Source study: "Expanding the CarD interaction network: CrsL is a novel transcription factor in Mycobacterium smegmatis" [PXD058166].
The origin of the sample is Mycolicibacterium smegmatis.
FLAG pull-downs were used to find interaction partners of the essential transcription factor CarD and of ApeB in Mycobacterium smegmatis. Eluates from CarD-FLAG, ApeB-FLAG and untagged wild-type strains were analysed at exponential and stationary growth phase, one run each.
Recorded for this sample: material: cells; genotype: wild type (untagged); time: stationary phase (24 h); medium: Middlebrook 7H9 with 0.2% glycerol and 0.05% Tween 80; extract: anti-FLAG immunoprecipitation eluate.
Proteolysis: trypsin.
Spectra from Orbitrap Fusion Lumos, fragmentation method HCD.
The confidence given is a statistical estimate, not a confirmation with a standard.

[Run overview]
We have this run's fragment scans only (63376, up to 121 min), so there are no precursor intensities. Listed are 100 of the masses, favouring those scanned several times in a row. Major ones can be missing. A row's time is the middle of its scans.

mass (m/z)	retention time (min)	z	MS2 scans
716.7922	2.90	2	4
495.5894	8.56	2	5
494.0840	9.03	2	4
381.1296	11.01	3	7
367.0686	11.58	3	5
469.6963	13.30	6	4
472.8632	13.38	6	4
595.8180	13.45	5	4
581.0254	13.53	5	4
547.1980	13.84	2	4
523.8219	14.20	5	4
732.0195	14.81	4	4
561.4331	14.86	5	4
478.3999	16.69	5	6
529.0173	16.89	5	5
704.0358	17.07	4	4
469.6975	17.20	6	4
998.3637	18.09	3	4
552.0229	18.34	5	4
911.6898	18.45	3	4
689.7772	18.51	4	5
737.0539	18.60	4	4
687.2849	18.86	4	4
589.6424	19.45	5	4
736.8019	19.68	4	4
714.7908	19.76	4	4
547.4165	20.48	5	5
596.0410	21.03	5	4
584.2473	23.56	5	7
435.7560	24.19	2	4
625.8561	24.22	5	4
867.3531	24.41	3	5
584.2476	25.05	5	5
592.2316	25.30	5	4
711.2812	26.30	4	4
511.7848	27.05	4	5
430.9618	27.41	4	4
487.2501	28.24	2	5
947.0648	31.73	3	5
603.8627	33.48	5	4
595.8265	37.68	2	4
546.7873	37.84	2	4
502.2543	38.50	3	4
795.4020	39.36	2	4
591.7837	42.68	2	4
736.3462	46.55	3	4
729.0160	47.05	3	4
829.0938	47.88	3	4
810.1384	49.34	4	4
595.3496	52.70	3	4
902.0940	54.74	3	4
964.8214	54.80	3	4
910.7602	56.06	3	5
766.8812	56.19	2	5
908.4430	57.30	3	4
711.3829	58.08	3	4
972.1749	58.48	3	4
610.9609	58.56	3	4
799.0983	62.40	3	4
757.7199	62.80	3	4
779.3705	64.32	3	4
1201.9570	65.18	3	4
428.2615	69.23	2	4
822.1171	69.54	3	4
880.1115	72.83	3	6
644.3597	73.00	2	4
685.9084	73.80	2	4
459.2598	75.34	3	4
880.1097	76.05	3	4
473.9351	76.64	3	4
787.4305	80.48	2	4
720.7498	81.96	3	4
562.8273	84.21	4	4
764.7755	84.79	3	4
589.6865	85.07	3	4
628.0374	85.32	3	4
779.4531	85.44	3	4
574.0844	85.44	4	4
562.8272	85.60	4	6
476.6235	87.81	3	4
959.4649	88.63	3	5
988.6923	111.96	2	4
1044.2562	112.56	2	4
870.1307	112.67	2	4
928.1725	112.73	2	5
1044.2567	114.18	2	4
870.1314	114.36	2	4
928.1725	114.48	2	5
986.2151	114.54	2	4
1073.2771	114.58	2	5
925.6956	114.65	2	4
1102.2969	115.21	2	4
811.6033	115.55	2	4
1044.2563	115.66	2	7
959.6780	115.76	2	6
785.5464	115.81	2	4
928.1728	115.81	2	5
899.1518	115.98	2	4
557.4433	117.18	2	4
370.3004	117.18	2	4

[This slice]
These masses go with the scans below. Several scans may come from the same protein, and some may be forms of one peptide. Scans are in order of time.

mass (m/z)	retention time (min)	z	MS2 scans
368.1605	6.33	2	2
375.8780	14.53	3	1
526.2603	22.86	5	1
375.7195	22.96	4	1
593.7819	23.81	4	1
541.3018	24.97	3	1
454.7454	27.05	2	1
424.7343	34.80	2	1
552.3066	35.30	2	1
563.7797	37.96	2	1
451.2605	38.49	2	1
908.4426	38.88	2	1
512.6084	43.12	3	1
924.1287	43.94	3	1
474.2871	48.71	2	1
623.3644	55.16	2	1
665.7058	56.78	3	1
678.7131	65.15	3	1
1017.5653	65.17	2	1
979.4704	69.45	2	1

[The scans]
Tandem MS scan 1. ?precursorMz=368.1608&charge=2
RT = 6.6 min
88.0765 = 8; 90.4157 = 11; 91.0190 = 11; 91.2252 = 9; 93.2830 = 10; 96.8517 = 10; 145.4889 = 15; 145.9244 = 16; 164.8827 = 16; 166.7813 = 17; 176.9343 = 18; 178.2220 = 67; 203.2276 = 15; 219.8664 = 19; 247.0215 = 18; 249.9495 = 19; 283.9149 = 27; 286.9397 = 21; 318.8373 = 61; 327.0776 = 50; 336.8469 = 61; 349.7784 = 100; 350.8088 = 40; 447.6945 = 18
Possible peptides: no confident match

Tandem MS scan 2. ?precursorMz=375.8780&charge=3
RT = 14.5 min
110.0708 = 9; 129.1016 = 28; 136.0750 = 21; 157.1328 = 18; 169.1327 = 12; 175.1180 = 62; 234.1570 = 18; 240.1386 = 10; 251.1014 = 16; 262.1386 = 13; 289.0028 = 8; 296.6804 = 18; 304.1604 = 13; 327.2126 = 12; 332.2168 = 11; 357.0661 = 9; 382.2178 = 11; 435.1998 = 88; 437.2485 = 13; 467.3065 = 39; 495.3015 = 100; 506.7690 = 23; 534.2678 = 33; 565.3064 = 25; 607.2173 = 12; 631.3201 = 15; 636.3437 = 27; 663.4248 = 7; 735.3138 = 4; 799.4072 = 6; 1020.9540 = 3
Possible peptides:
#1 LGRPAPVMER	firm, 99%
Protein: Succinate dehydrogenase hydrophobic membrane anchor protein SdhD (MSMEG_1671, A0QT09)
Peak identities: 495.3015 = b(5)+; 435.1998 = y(3)+; 175.1180 = y(1)+; 467.3065 = a(5)+; 534.2678 = y(4)+; 506.7690 = y(9)++; 296.6804 = b(6)++; 631.3201 = y(5)+; 304.1604 = y(2)+; 327.2126 = b(3)+; 382.2178 = internal GRPA; 799.4072 = y(7)+

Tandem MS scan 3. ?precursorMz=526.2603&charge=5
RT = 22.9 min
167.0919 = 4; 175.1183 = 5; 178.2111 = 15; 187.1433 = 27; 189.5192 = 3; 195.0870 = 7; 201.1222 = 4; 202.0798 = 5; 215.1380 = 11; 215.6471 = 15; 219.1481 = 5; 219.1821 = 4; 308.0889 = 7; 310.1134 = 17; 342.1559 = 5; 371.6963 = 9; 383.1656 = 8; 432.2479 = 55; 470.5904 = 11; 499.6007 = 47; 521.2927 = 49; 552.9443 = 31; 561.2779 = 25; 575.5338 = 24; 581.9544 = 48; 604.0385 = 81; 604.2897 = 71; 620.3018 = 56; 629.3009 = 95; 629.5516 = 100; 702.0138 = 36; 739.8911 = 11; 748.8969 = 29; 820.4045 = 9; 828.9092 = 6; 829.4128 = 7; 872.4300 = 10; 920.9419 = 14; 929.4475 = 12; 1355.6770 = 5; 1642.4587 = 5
Possible peptides:
#1 LTDGHFVNSC[Carbamidomethyl]SDALNRPTPDRVR	good, 90%
Protein: Secreted protease (MSMEI_2717, I7FCD6)
Peak identities: 432.2479 = y(11)+++; 581.9544 = y(15)+++; 499.6007 = y(13)+++; 702.0138 = y(18)+++; 552.9443 = y(14)+++; 748.8969 = y(13)++; 187.1433 = a(2)+; 310.1134 = internal DGH; 215.6471 = y(3)++; 920.9419 = y(16)-NH3++; 929.4475 = y(16)++; 470.5904 = y(12)+++; 215.1380 = b(2)+; 739.8911 = y(13)-H2O++; 872.4300 = y(15)++; 820.4045 = y(14)-NH3++; 829.4128 = y(14)++ isotope; 828.9092 = y(14)++; 175.1183 = y(1)+; 342.1559 = internal GHF

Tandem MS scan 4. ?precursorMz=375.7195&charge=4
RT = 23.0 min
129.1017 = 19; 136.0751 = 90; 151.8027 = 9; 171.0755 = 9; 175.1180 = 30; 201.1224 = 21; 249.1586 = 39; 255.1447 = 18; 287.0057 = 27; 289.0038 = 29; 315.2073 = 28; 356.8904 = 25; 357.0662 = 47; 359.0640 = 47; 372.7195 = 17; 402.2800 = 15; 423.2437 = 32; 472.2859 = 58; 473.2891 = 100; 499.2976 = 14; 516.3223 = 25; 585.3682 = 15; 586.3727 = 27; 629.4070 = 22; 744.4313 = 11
Possible peptides:
#1 AQKDVLTDLNKVR	firm, 99%
Protein: Elongation factor G (fusA, A4ZHU4)
Peak identities: 423.2437 = y(7)++; 175.1180 = y(1)+; 315.2073 = y(5)++; 516.3223 = y(4)+; 629.4070 = y(5)+; 372.7195 = y(6)++; 402.2800 = y(3)+; 499.2976 = y(4)-NH3+; 744.4313 = y(6)+

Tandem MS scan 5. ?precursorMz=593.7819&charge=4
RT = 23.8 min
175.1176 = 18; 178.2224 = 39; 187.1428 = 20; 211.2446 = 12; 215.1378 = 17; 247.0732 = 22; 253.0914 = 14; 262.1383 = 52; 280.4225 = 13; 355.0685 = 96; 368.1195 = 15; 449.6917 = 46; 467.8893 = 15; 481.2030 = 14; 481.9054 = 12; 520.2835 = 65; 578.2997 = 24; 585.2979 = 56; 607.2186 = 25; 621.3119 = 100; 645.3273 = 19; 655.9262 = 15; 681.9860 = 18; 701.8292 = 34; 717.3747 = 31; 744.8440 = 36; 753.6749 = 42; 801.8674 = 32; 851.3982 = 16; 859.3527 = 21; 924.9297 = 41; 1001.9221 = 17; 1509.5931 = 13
Against scan 3, this peptide measures about 255.17 Da lighter. Recurring here: that scan's b(2)+ and y(1)+. Moved by the same mass, divided by the ion's charge: scan 3's y(13)++ to 621.3119 (y(11)++ here), y(14)+++ to 467.8893 (y(12)+++ here), y(15)++ to 744.8440 (y(13)++ here), y(16)++ to 801.8674 (y(14)++ here).
Possible peptides:
#1 LTDGHFVNSC[Carbamidomethyl]SDALNRPTPDR	firm, 99%
Protein: Secreted protease (MSMEI_2717, I7FCD6)
Peak identities: 621.3119 = y(11)++; 520.2835 = y(9)++; 585.2979 = y(5)+; 753.6749 = y(20)+++; 924.9297 = y(16)++; 744.8440 = y(13)++; 801.8674 = y(14)++; 187.1428 = a(2)+; 175.1176 = y(1)+; 215.1378 = b(2)+; 851.3982 = y(15)++; 467.8893 = y(12)+++

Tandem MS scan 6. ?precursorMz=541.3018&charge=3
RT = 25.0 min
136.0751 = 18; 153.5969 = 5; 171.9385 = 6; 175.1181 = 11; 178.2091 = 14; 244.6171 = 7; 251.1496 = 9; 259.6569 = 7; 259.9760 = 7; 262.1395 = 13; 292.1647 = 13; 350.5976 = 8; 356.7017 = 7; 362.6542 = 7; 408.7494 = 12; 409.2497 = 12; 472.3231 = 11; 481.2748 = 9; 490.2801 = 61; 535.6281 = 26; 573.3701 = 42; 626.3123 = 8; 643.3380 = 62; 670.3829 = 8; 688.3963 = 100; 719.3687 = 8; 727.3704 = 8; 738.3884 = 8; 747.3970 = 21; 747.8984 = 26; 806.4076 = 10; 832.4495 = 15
Possible peptides:
#1 KGQTIDYKDTALLR	firm, 99%
Protein: Small ribosomal subunit protein bS18B (rpsR2, A0R7F7)
Peak identities: 688.3963 = y(6)+; 643.3380 = b(6)+; 490.2801 = y(8)++; 573.3701 = y(5)+; 535.6281 = prec-NH3+++; 747.8984 = y(13)++ isotope; 747.3970 = y(13)++; 136.0751 = immonium Y; 292.1647 = internal YK; 409.2497 = y(7)++ isotope; 408.7494 = y(7)++; 472.3231 = y(4)+; 175.1181 = y(1)+; 806.4076 = b(7)+; 481.2748 = y(8)-H2O++; 670.3829 = y(6)-H2O+; 626.3123 = b(6)-NH3+; 738.3884 = y(13)-H2O++

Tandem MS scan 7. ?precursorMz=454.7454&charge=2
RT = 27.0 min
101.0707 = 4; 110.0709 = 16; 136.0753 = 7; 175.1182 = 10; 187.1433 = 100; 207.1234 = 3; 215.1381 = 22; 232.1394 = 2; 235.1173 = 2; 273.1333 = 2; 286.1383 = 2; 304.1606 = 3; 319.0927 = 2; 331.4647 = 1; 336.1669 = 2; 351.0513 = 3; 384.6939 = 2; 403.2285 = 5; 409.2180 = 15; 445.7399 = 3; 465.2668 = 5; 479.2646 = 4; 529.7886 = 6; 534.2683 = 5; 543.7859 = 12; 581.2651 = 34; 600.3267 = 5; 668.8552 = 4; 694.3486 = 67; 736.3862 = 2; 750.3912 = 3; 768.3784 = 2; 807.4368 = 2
Possible peptides:
#1 TIIGDYAR	good, 85%
#2 none of these	speculative, 15%
Protein: Succinate dehydrogenase hydrophobic membrane anchor protein SdhD (MSMEG_1671, A0QT09)
Peak identities: 187.1433 = a(2)+; 694.3486 = y(6)+; 581.2651 = y(5)+; 215.1381 = b(2)+; 409.2180 = y(3)+; 175.1182 = y(1)+; 136.0753 = immonium Y; 445.7399 = prec-H2O++; 286.1383 = internal IGD; 807.4368 = y(7)+

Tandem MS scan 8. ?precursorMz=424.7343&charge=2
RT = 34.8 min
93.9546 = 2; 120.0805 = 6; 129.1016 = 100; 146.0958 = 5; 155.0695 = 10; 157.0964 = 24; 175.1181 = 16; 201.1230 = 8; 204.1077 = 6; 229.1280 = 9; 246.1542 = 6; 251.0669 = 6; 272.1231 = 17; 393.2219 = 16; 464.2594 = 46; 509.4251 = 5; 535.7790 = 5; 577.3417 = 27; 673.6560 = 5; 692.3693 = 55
Possible peptides:
#1 GVDLAFAR	firm, 99%
Protein: Succinate--CoA ligase [ADP-forming] subunit beta (sucC, A0R3M4)
Peak identities: 129.1016 = a(2)+; 692.3693 = y(6)+; 464.2594 = y(4)+; 577.3417 = y(5)+; 157.0964 = b(2)+; 272.1231 = b(3)+; 393.2219 = y(3)+; 175.1181 = y(1)+; 229.1280 = y(2)-NH3+; 246.1542 = y(2)+; 120.0805 = immonium F

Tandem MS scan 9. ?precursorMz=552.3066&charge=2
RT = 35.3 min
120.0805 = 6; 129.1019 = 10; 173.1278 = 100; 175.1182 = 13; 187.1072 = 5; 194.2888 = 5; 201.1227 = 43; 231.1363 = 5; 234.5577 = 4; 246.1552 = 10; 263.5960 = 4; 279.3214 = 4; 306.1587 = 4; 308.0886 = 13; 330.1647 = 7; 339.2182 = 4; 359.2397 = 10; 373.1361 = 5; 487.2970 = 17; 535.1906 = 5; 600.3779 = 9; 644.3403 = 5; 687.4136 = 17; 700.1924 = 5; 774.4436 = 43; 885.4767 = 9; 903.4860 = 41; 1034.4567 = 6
Possible peptides:
#1 SLESSLQLAR	firm, 99%
Protein: Sensor histidine kinase MtrB (mtrB, A0QTK3)
Peak identities: 173.1278 = a(2)+; 201.1227 = b(2)+; 774.4436 = y(7)+; 903.4860 = y(8)+; 687.4136 = y(6)+; 487.2970 = y(4)+; 175.1182 = y(1)+; 359.2397 = y(3)+; 246.1552 = y(2)+; 600.3779 = y(5)+; 885.4767 = y(8)-H2O+; 330.1647 = b(3)+

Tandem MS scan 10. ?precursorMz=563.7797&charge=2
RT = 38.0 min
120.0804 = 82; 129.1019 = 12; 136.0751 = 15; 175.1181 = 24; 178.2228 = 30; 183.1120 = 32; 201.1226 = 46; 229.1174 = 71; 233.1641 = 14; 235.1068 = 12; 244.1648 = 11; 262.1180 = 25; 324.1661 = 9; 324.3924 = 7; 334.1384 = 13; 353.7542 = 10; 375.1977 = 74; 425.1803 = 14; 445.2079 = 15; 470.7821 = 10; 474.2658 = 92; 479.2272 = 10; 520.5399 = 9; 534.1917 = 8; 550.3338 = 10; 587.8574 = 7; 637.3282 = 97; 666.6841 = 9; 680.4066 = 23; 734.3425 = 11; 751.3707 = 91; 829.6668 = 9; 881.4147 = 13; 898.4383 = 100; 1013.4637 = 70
Possible peptides:
#1 IDFNYVAER	firm, 99%
Protein: Succinate dehydrogenase hydrophobic membrane anchor protein SdhD (MSMEG_1671, A0QT09)
Peak identities: 898.4383 = y(7)+; 637.3282 = y(5)+; 474.2658 = y(4)+; 751.3707 = y(6)+; 120.0804 = immonium F; 375.1977 = y(3)+; 229.1174 = b(2)+; 1013.4637 = y(8)+; 201.1226 = a(2)+; 262.1180 = internal FN; 175.1181 = y(1)+; 136.0751 = immonium Y; 425.1803 = internal FNY; 881.4147 = y(7)-NH3+; 734.3425 = b(6)-H2O+

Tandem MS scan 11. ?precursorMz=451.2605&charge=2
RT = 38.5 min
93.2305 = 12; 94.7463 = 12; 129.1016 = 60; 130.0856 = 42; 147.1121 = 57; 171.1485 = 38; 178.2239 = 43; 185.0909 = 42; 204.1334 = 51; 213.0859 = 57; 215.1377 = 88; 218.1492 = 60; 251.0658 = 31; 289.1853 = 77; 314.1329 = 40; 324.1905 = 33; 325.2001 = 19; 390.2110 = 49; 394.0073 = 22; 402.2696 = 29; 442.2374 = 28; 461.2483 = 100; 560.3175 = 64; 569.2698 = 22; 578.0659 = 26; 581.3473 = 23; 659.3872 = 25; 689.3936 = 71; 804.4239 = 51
Possible peptides:
#1 ELVVAWGK	firm, 99%
Protein: Secreted protease (MSMEI_2717, I7FCD6)
Peak identities: 461.2483 = y(4)+; 215.1377 = a(2)+; 560.3175 = y(5)+; 129.1016 = y(1)-H2O+; 147.1121 = y(1)+; 204.1334 = y(2)+; 390.2110 = y(3)+; 130.0856 = y(1)-NH3+; 324.1905 = b(3)-H2O+; 659.3872 = y(6)+

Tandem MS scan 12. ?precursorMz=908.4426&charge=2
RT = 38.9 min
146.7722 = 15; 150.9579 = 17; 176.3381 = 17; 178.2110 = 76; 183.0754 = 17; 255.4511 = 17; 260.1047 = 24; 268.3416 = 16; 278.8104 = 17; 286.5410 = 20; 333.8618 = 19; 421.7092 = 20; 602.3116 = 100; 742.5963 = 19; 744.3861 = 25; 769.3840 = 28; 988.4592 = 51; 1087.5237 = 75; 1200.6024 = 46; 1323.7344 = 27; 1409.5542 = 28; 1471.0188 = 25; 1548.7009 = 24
Possible peptides:
#1 MQADGLIVEDAAPEGATK	good, 90%
Protein: Transcriptional regulator, PadR family protein (MSMEG_6903, A0R7G5)
Peak identities: 602.3116 = y(6)+; 1087.5237 = y(11)+; 988.4592 = y(10)+; 1200.6024 = y(12)+; 744.3861 = y(8)+; 260.1047 = b(2)+

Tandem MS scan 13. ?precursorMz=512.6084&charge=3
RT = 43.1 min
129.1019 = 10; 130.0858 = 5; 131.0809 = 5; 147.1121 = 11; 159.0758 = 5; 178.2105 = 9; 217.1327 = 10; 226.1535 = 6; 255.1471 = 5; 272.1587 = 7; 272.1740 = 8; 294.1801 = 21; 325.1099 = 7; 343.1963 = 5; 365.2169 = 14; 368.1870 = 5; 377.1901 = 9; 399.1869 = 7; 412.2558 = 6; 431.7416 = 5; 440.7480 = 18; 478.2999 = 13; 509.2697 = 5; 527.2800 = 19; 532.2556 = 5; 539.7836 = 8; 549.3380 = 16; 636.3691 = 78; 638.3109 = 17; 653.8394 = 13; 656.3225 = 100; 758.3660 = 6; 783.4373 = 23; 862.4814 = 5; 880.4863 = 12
Possible peptides:
#1 KPSVDEPFSALAFK	firm, 99%
Protein: Elongation factor G (fusA, A4ZHU4)
Peak identities: 656.3225 = b(6)+; 636.3691 = y(6)+; 783.4373 = y(7)+; 294.1801 = y(2)+; 527.2800 = b(5)+; 440.7480 = y(8)++; 638.3109 = b(6)-H2O+; 549.3380 = y(5)+; 365.2169 = y(3)+; 478.2999 = y(4)+; 880.4863 = y(8)+; 147.1121 = y(1)+; 129.1019 = y(1)-H2O+; 377.1901 = b(7)++; 399.1869 = internal PSVD; 272.1587 = internal SAL; 226.1535 = b(2)+; 412.2558 = b(4)+; 343.1963 = internal SALA; 159.0758 = internal SA; 862.4814 = y(8)-H2O+; 368.1870 = b(7)-H2O++; 431.7416 = y(8)-H2O++; 130.0858 = y(1)-NH3+; 131.0809 = internal SA-CO; 509.2697 = b(5)-H2O+

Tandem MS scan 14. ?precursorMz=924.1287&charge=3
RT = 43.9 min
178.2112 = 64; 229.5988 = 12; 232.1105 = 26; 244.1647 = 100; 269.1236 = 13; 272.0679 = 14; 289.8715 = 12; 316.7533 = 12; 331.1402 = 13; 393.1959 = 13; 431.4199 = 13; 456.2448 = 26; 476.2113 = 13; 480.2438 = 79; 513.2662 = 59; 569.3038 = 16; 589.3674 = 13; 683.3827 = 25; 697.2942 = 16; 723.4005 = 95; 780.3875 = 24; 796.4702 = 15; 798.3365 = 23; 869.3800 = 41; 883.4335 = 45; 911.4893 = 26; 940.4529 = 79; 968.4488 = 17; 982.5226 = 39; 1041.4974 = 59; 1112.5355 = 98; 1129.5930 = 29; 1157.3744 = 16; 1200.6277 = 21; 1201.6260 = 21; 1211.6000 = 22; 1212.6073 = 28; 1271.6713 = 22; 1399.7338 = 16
Possible peptides:
#1 VKGQQAALDAFAAQC[Carbamidomethyl]VATGC[Carbamidomethyl]PLGPDPK	firm, 99%
Protein: Secreted protease (MSMEI_2717, I7FCD6)
Peak identities: 244.1647 = y(2)+; 1112.5355 = y(11)+; 723.4005 = y(7)+; 480.2438 = internal PLGPD; 940.4529 = y(9)+; 513.2662 = y(5)+; 1041.4974 = y(10)+; 883.4335 = y(8)+; 982.5226 = b(10)+; 1129.5930 = b(11)+; 1212.6073 = y(12)+ isotope; 911.4893 = b(9)+; 456.2448 = y(4)+; 683.3827 = b(7)+; 780.3875 = b(15)++; 1211.6000 = y(12)+; 1271.6713 = b(13)+; 1201.6260 = b(12)+ isotope; 1200.6277 = b(12)+; 1399.7338 = b(14)+; 796.4702 = b(8)+; 331.1402 = internal C[Carbamidomethyl]VA

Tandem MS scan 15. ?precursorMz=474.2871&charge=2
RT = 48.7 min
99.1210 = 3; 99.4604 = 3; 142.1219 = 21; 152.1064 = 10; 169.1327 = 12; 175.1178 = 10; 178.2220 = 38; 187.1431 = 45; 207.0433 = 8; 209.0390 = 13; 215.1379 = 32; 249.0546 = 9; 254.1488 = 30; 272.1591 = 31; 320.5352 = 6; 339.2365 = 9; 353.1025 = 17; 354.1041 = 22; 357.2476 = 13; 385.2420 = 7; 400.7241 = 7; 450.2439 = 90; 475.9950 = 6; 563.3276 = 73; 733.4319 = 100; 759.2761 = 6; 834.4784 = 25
Possible peptides:
#1 LTGLLGAFR	firm, 99%
Protein: Transcriptional regulator, PadR family protein (MSMEG_6903, A0R7G5)
Peak identities: 733.4319 = y(7)+; 450.2439 = y(4)+; 563.3276 = y(5)+; 187.1431 = a(2)+; 215.1379 = b(2)+; 272.1591 = b(3)+; 254.1488 = b(3)-H2O+; 834.4784 = y(8)+; 357.2476 = a(4)+; 175.1178 = y(1)+; 385.2420 = b(4)+

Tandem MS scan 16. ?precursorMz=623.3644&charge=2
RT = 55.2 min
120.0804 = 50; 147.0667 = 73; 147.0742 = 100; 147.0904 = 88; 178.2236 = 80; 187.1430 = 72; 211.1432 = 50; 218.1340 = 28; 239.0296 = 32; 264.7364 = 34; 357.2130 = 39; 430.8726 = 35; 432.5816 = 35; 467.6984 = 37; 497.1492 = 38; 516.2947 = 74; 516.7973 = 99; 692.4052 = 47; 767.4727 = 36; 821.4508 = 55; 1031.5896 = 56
Possible peptides:
#1 TLPLEIYLQR	good, 85%
#2 none of these	speculative, 15%
Protein: Molybdenum transport system permease (modB, A0QTZ1)
Peak identities: 516.2947 = y(8)++; 187.1430 = a(2)+; 1031.5896 = y(8)+; 821.4508 = y(6)+; 692.4052 = y(5)+

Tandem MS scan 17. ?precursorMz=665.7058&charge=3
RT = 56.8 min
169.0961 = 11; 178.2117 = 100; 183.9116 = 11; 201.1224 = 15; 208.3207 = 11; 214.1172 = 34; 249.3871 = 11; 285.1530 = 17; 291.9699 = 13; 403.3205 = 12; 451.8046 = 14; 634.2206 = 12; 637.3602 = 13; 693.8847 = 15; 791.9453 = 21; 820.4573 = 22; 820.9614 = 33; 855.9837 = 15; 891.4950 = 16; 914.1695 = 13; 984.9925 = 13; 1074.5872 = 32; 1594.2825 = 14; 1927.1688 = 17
Possible peptides:
#1 AAAAAGPVAQIPEALRDFVK	good, 90%
Protein: Sensor histidine kinase MtrB (mtrB, A0QTK3)
Peak identities: 214.1172 = b(3)+; 820.9614 = y(15)++ isotope; 1074.5872 = y(9)+; 820.4573 = y(15)++; 791.9453 = y(14)++; 285.1530 = b(4)+; 891.4950 = y(17)++; 693.8847 = y(12)++; 855.9837 = y(16)++

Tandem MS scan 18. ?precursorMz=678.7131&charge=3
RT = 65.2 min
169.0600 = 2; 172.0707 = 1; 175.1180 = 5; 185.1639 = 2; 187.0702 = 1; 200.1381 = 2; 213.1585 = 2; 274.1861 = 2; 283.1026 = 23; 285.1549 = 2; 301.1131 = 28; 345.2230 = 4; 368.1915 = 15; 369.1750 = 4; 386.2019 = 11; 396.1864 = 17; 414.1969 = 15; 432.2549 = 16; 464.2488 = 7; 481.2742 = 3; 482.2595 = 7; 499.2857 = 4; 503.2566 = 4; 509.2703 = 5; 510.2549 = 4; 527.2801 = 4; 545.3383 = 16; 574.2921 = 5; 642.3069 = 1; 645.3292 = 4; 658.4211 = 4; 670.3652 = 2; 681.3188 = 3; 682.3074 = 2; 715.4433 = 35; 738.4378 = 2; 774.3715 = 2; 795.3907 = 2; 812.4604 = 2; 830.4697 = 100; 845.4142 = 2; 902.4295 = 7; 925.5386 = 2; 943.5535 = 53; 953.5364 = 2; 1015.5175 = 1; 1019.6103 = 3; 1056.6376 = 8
Possible peptides:
#1 LVLDSPLPLAIGAEAAAEQR	good, 90%
Protein: Secreted protease (MSMEI_2717, I7FCD6)
Peak identities: 902.4295 = y(9)+; 175.1180 = y(1)+; 574.2921 = y(5)+; 645.3292 = y(6)+; 503.2566 = y(4)+; 1019.6103 = b(10)+; 185.1639 = a(2)+; 213.1585 = b(2)+; 774.3715 = y(7)+; 845.4142 = y(8)+; 738.4378 = b(7)+; 1015.5175 = y(10)+
Probable second peptide in the scan: EGNLIDGLISAVR [z=2] - 187.0702 = b(2)+; 274.1861 = y(2)+; 301.1131 = b(3)+; 345.2230 = y(3)+; 414.1969 = b(4)+; 432.2549 = y(4)+; 527.2801 = b(5)+; 545.3383 = y(5)+; 642.3069 = b(6)+; 658.4211 = y(6)+; 715.4433 = y(7)+; 830.4697 = y(8)+; 943.5535 = y(9)+; 1056.6376 = y(10)+

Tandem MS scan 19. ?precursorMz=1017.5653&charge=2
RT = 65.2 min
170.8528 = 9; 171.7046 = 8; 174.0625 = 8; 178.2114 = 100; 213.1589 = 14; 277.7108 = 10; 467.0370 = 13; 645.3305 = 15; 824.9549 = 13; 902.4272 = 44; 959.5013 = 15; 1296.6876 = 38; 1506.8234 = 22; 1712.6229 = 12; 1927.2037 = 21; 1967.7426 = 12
The same neutral mass as scan 18, at another charge and at about the same time. The peaks in common include scan 18's b(2)+, y(6)+ and y(9)+.
Possible peptides:
#1 LVLDSPLPLAIGAEAAAEQR	good, 90%
Protein: Secreted protease (MSMEI_2717, I7FCD6)
Peak identities: 902.4272 = y(9)+; 1296.6876 = y(13)+; 1506.8234 = y(15)+; 645.3305 = y(6)+; 213.1589 = b(2)+

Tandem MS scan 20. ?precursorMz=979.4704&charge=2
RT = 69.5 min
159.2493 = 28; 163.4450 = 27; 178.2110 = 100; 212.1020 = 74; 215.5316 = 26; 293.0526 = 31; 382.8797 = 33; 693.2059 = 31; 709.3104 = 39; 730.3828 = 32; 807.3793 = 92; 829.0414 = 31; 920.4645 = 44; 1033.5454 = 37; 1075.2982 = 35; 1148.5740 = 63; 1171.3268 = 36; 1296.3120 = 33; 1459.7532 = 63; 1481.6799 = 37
Possible peptides:
#1 DGDPNPLTDLIAETETTR	good, 90%
Protein: Secreted protease (MSMEI_2717, I7FCD6)
Peak identities: 807.3793 = y(7)+; 212.1020 = internal PN; 1459.7532 = y(13)+; 1148.5740 = y(10)+; 920.4645 = y(8)+; 709.3104 = b(7)+; 1033.5454 = y(9)+; 730.3828 = y(13)++

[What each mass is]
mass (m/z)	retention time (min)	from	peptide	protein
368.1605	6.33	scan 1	unlabelled	-
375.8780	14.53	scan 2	LGRPAPVMER	Succinate dehydrogenase hydrophobic membrane anchor protein SdhD (A0QT09)
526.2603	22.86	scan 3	LTDGHFVNSC[Carbamidomethyl]SDALNRPTPDRVR	Secreted protease (I7FCD6)
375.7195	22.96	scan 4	AQKDVLTDLNKVR	fusA
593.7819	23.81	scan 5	LTDGHFVNSC[Carbamidomethyl]SDALNRPTPDR	Secreted protease (I7FCD6)
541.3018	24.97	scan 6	KGQTIDYKDTALLR	rpsR2
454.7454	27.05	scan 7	TIIGDYAR	Succinate dehydrogenase hydrophobic membrane anchor protein SdhD (A0QT09)
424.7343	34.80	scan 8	GVDLAFAR	sucC
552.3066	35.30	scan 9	SLESSLQLAR	mtrB
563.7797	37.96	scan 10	IDFNYVAER	Succinate dehydrogenase hydrophobic membrane anchor protein SdhD (A0QT09)
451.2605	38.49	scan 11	ELVVAWGK	Secreted protease (I7FCD6)
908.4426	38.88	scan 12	MQADGLIVEDAAPEGATK	Transcriptional regulator, PadR family protein (A0R7G5)
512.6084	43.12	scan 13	KPSVDEPFSALAFK	fusA
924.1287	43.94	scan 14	VKGQQAALDAFAAQC[Carbamidomethyl]VATGC[Carbamidomethyl]PLGPDPK	Secreted protease (I7FCD6)
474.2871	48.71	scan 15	LTGLLGAFR	Transcriptional regulator, PadR family protein (A0R7G5)
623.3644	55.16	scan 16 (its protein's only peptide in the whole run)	TLPLEIYLQR	modB (rests on one peptide)
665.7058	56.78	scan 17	AAAAAGPVAQIPEALRDFVK	mtrB
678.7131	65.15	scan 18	LVLDSPLPLAIGAEAAAEQR	Secreted protease (I7FCD6)
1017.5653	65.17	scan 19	LVLDSPLPLAIGAEAAAEQR	Secreted protease (I7FCD6)
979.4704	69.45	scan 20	DGDPNPLTDLIAETETTR	Secreted protease (I7FCD6)

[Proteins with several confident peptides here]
- Scans 2, 7 and 10: 3 peptides of Succinate dehydrogenase hydrophobic membrane anchor protein SdhD (MSMEG_1671, A0QT09). These scans cover residues 11-20, 79-87 and 114-121 of its 156 residues.
- Scans 3, 5, 11, 14, 18, 19 and 20: 6 peptides of Secreted protease (MSMEI_2717, I7FCD6). These scans cover residues 283-329 and 384-432 of its 538 residues.
- Scans 4 and 13: 2 peptides of Elongation factor G (fusA, A4ZHU4). These scans cover residues 2-14 and 307-320 of its 701 residues.
- Scans 9 and 17: 2 peptides of Sensor histidine kinase MtrB (mtrB, A0QTK3). These scans cover residues 99-108 and 139-158 of its 553 residues.
- Scans 12 and 15: 2 peptides of Transcriptional regulator, PadR family protein (MSMEG_6903, A0R7G5). These scans cover residues 27-35 and 49-66 of its 184 residues.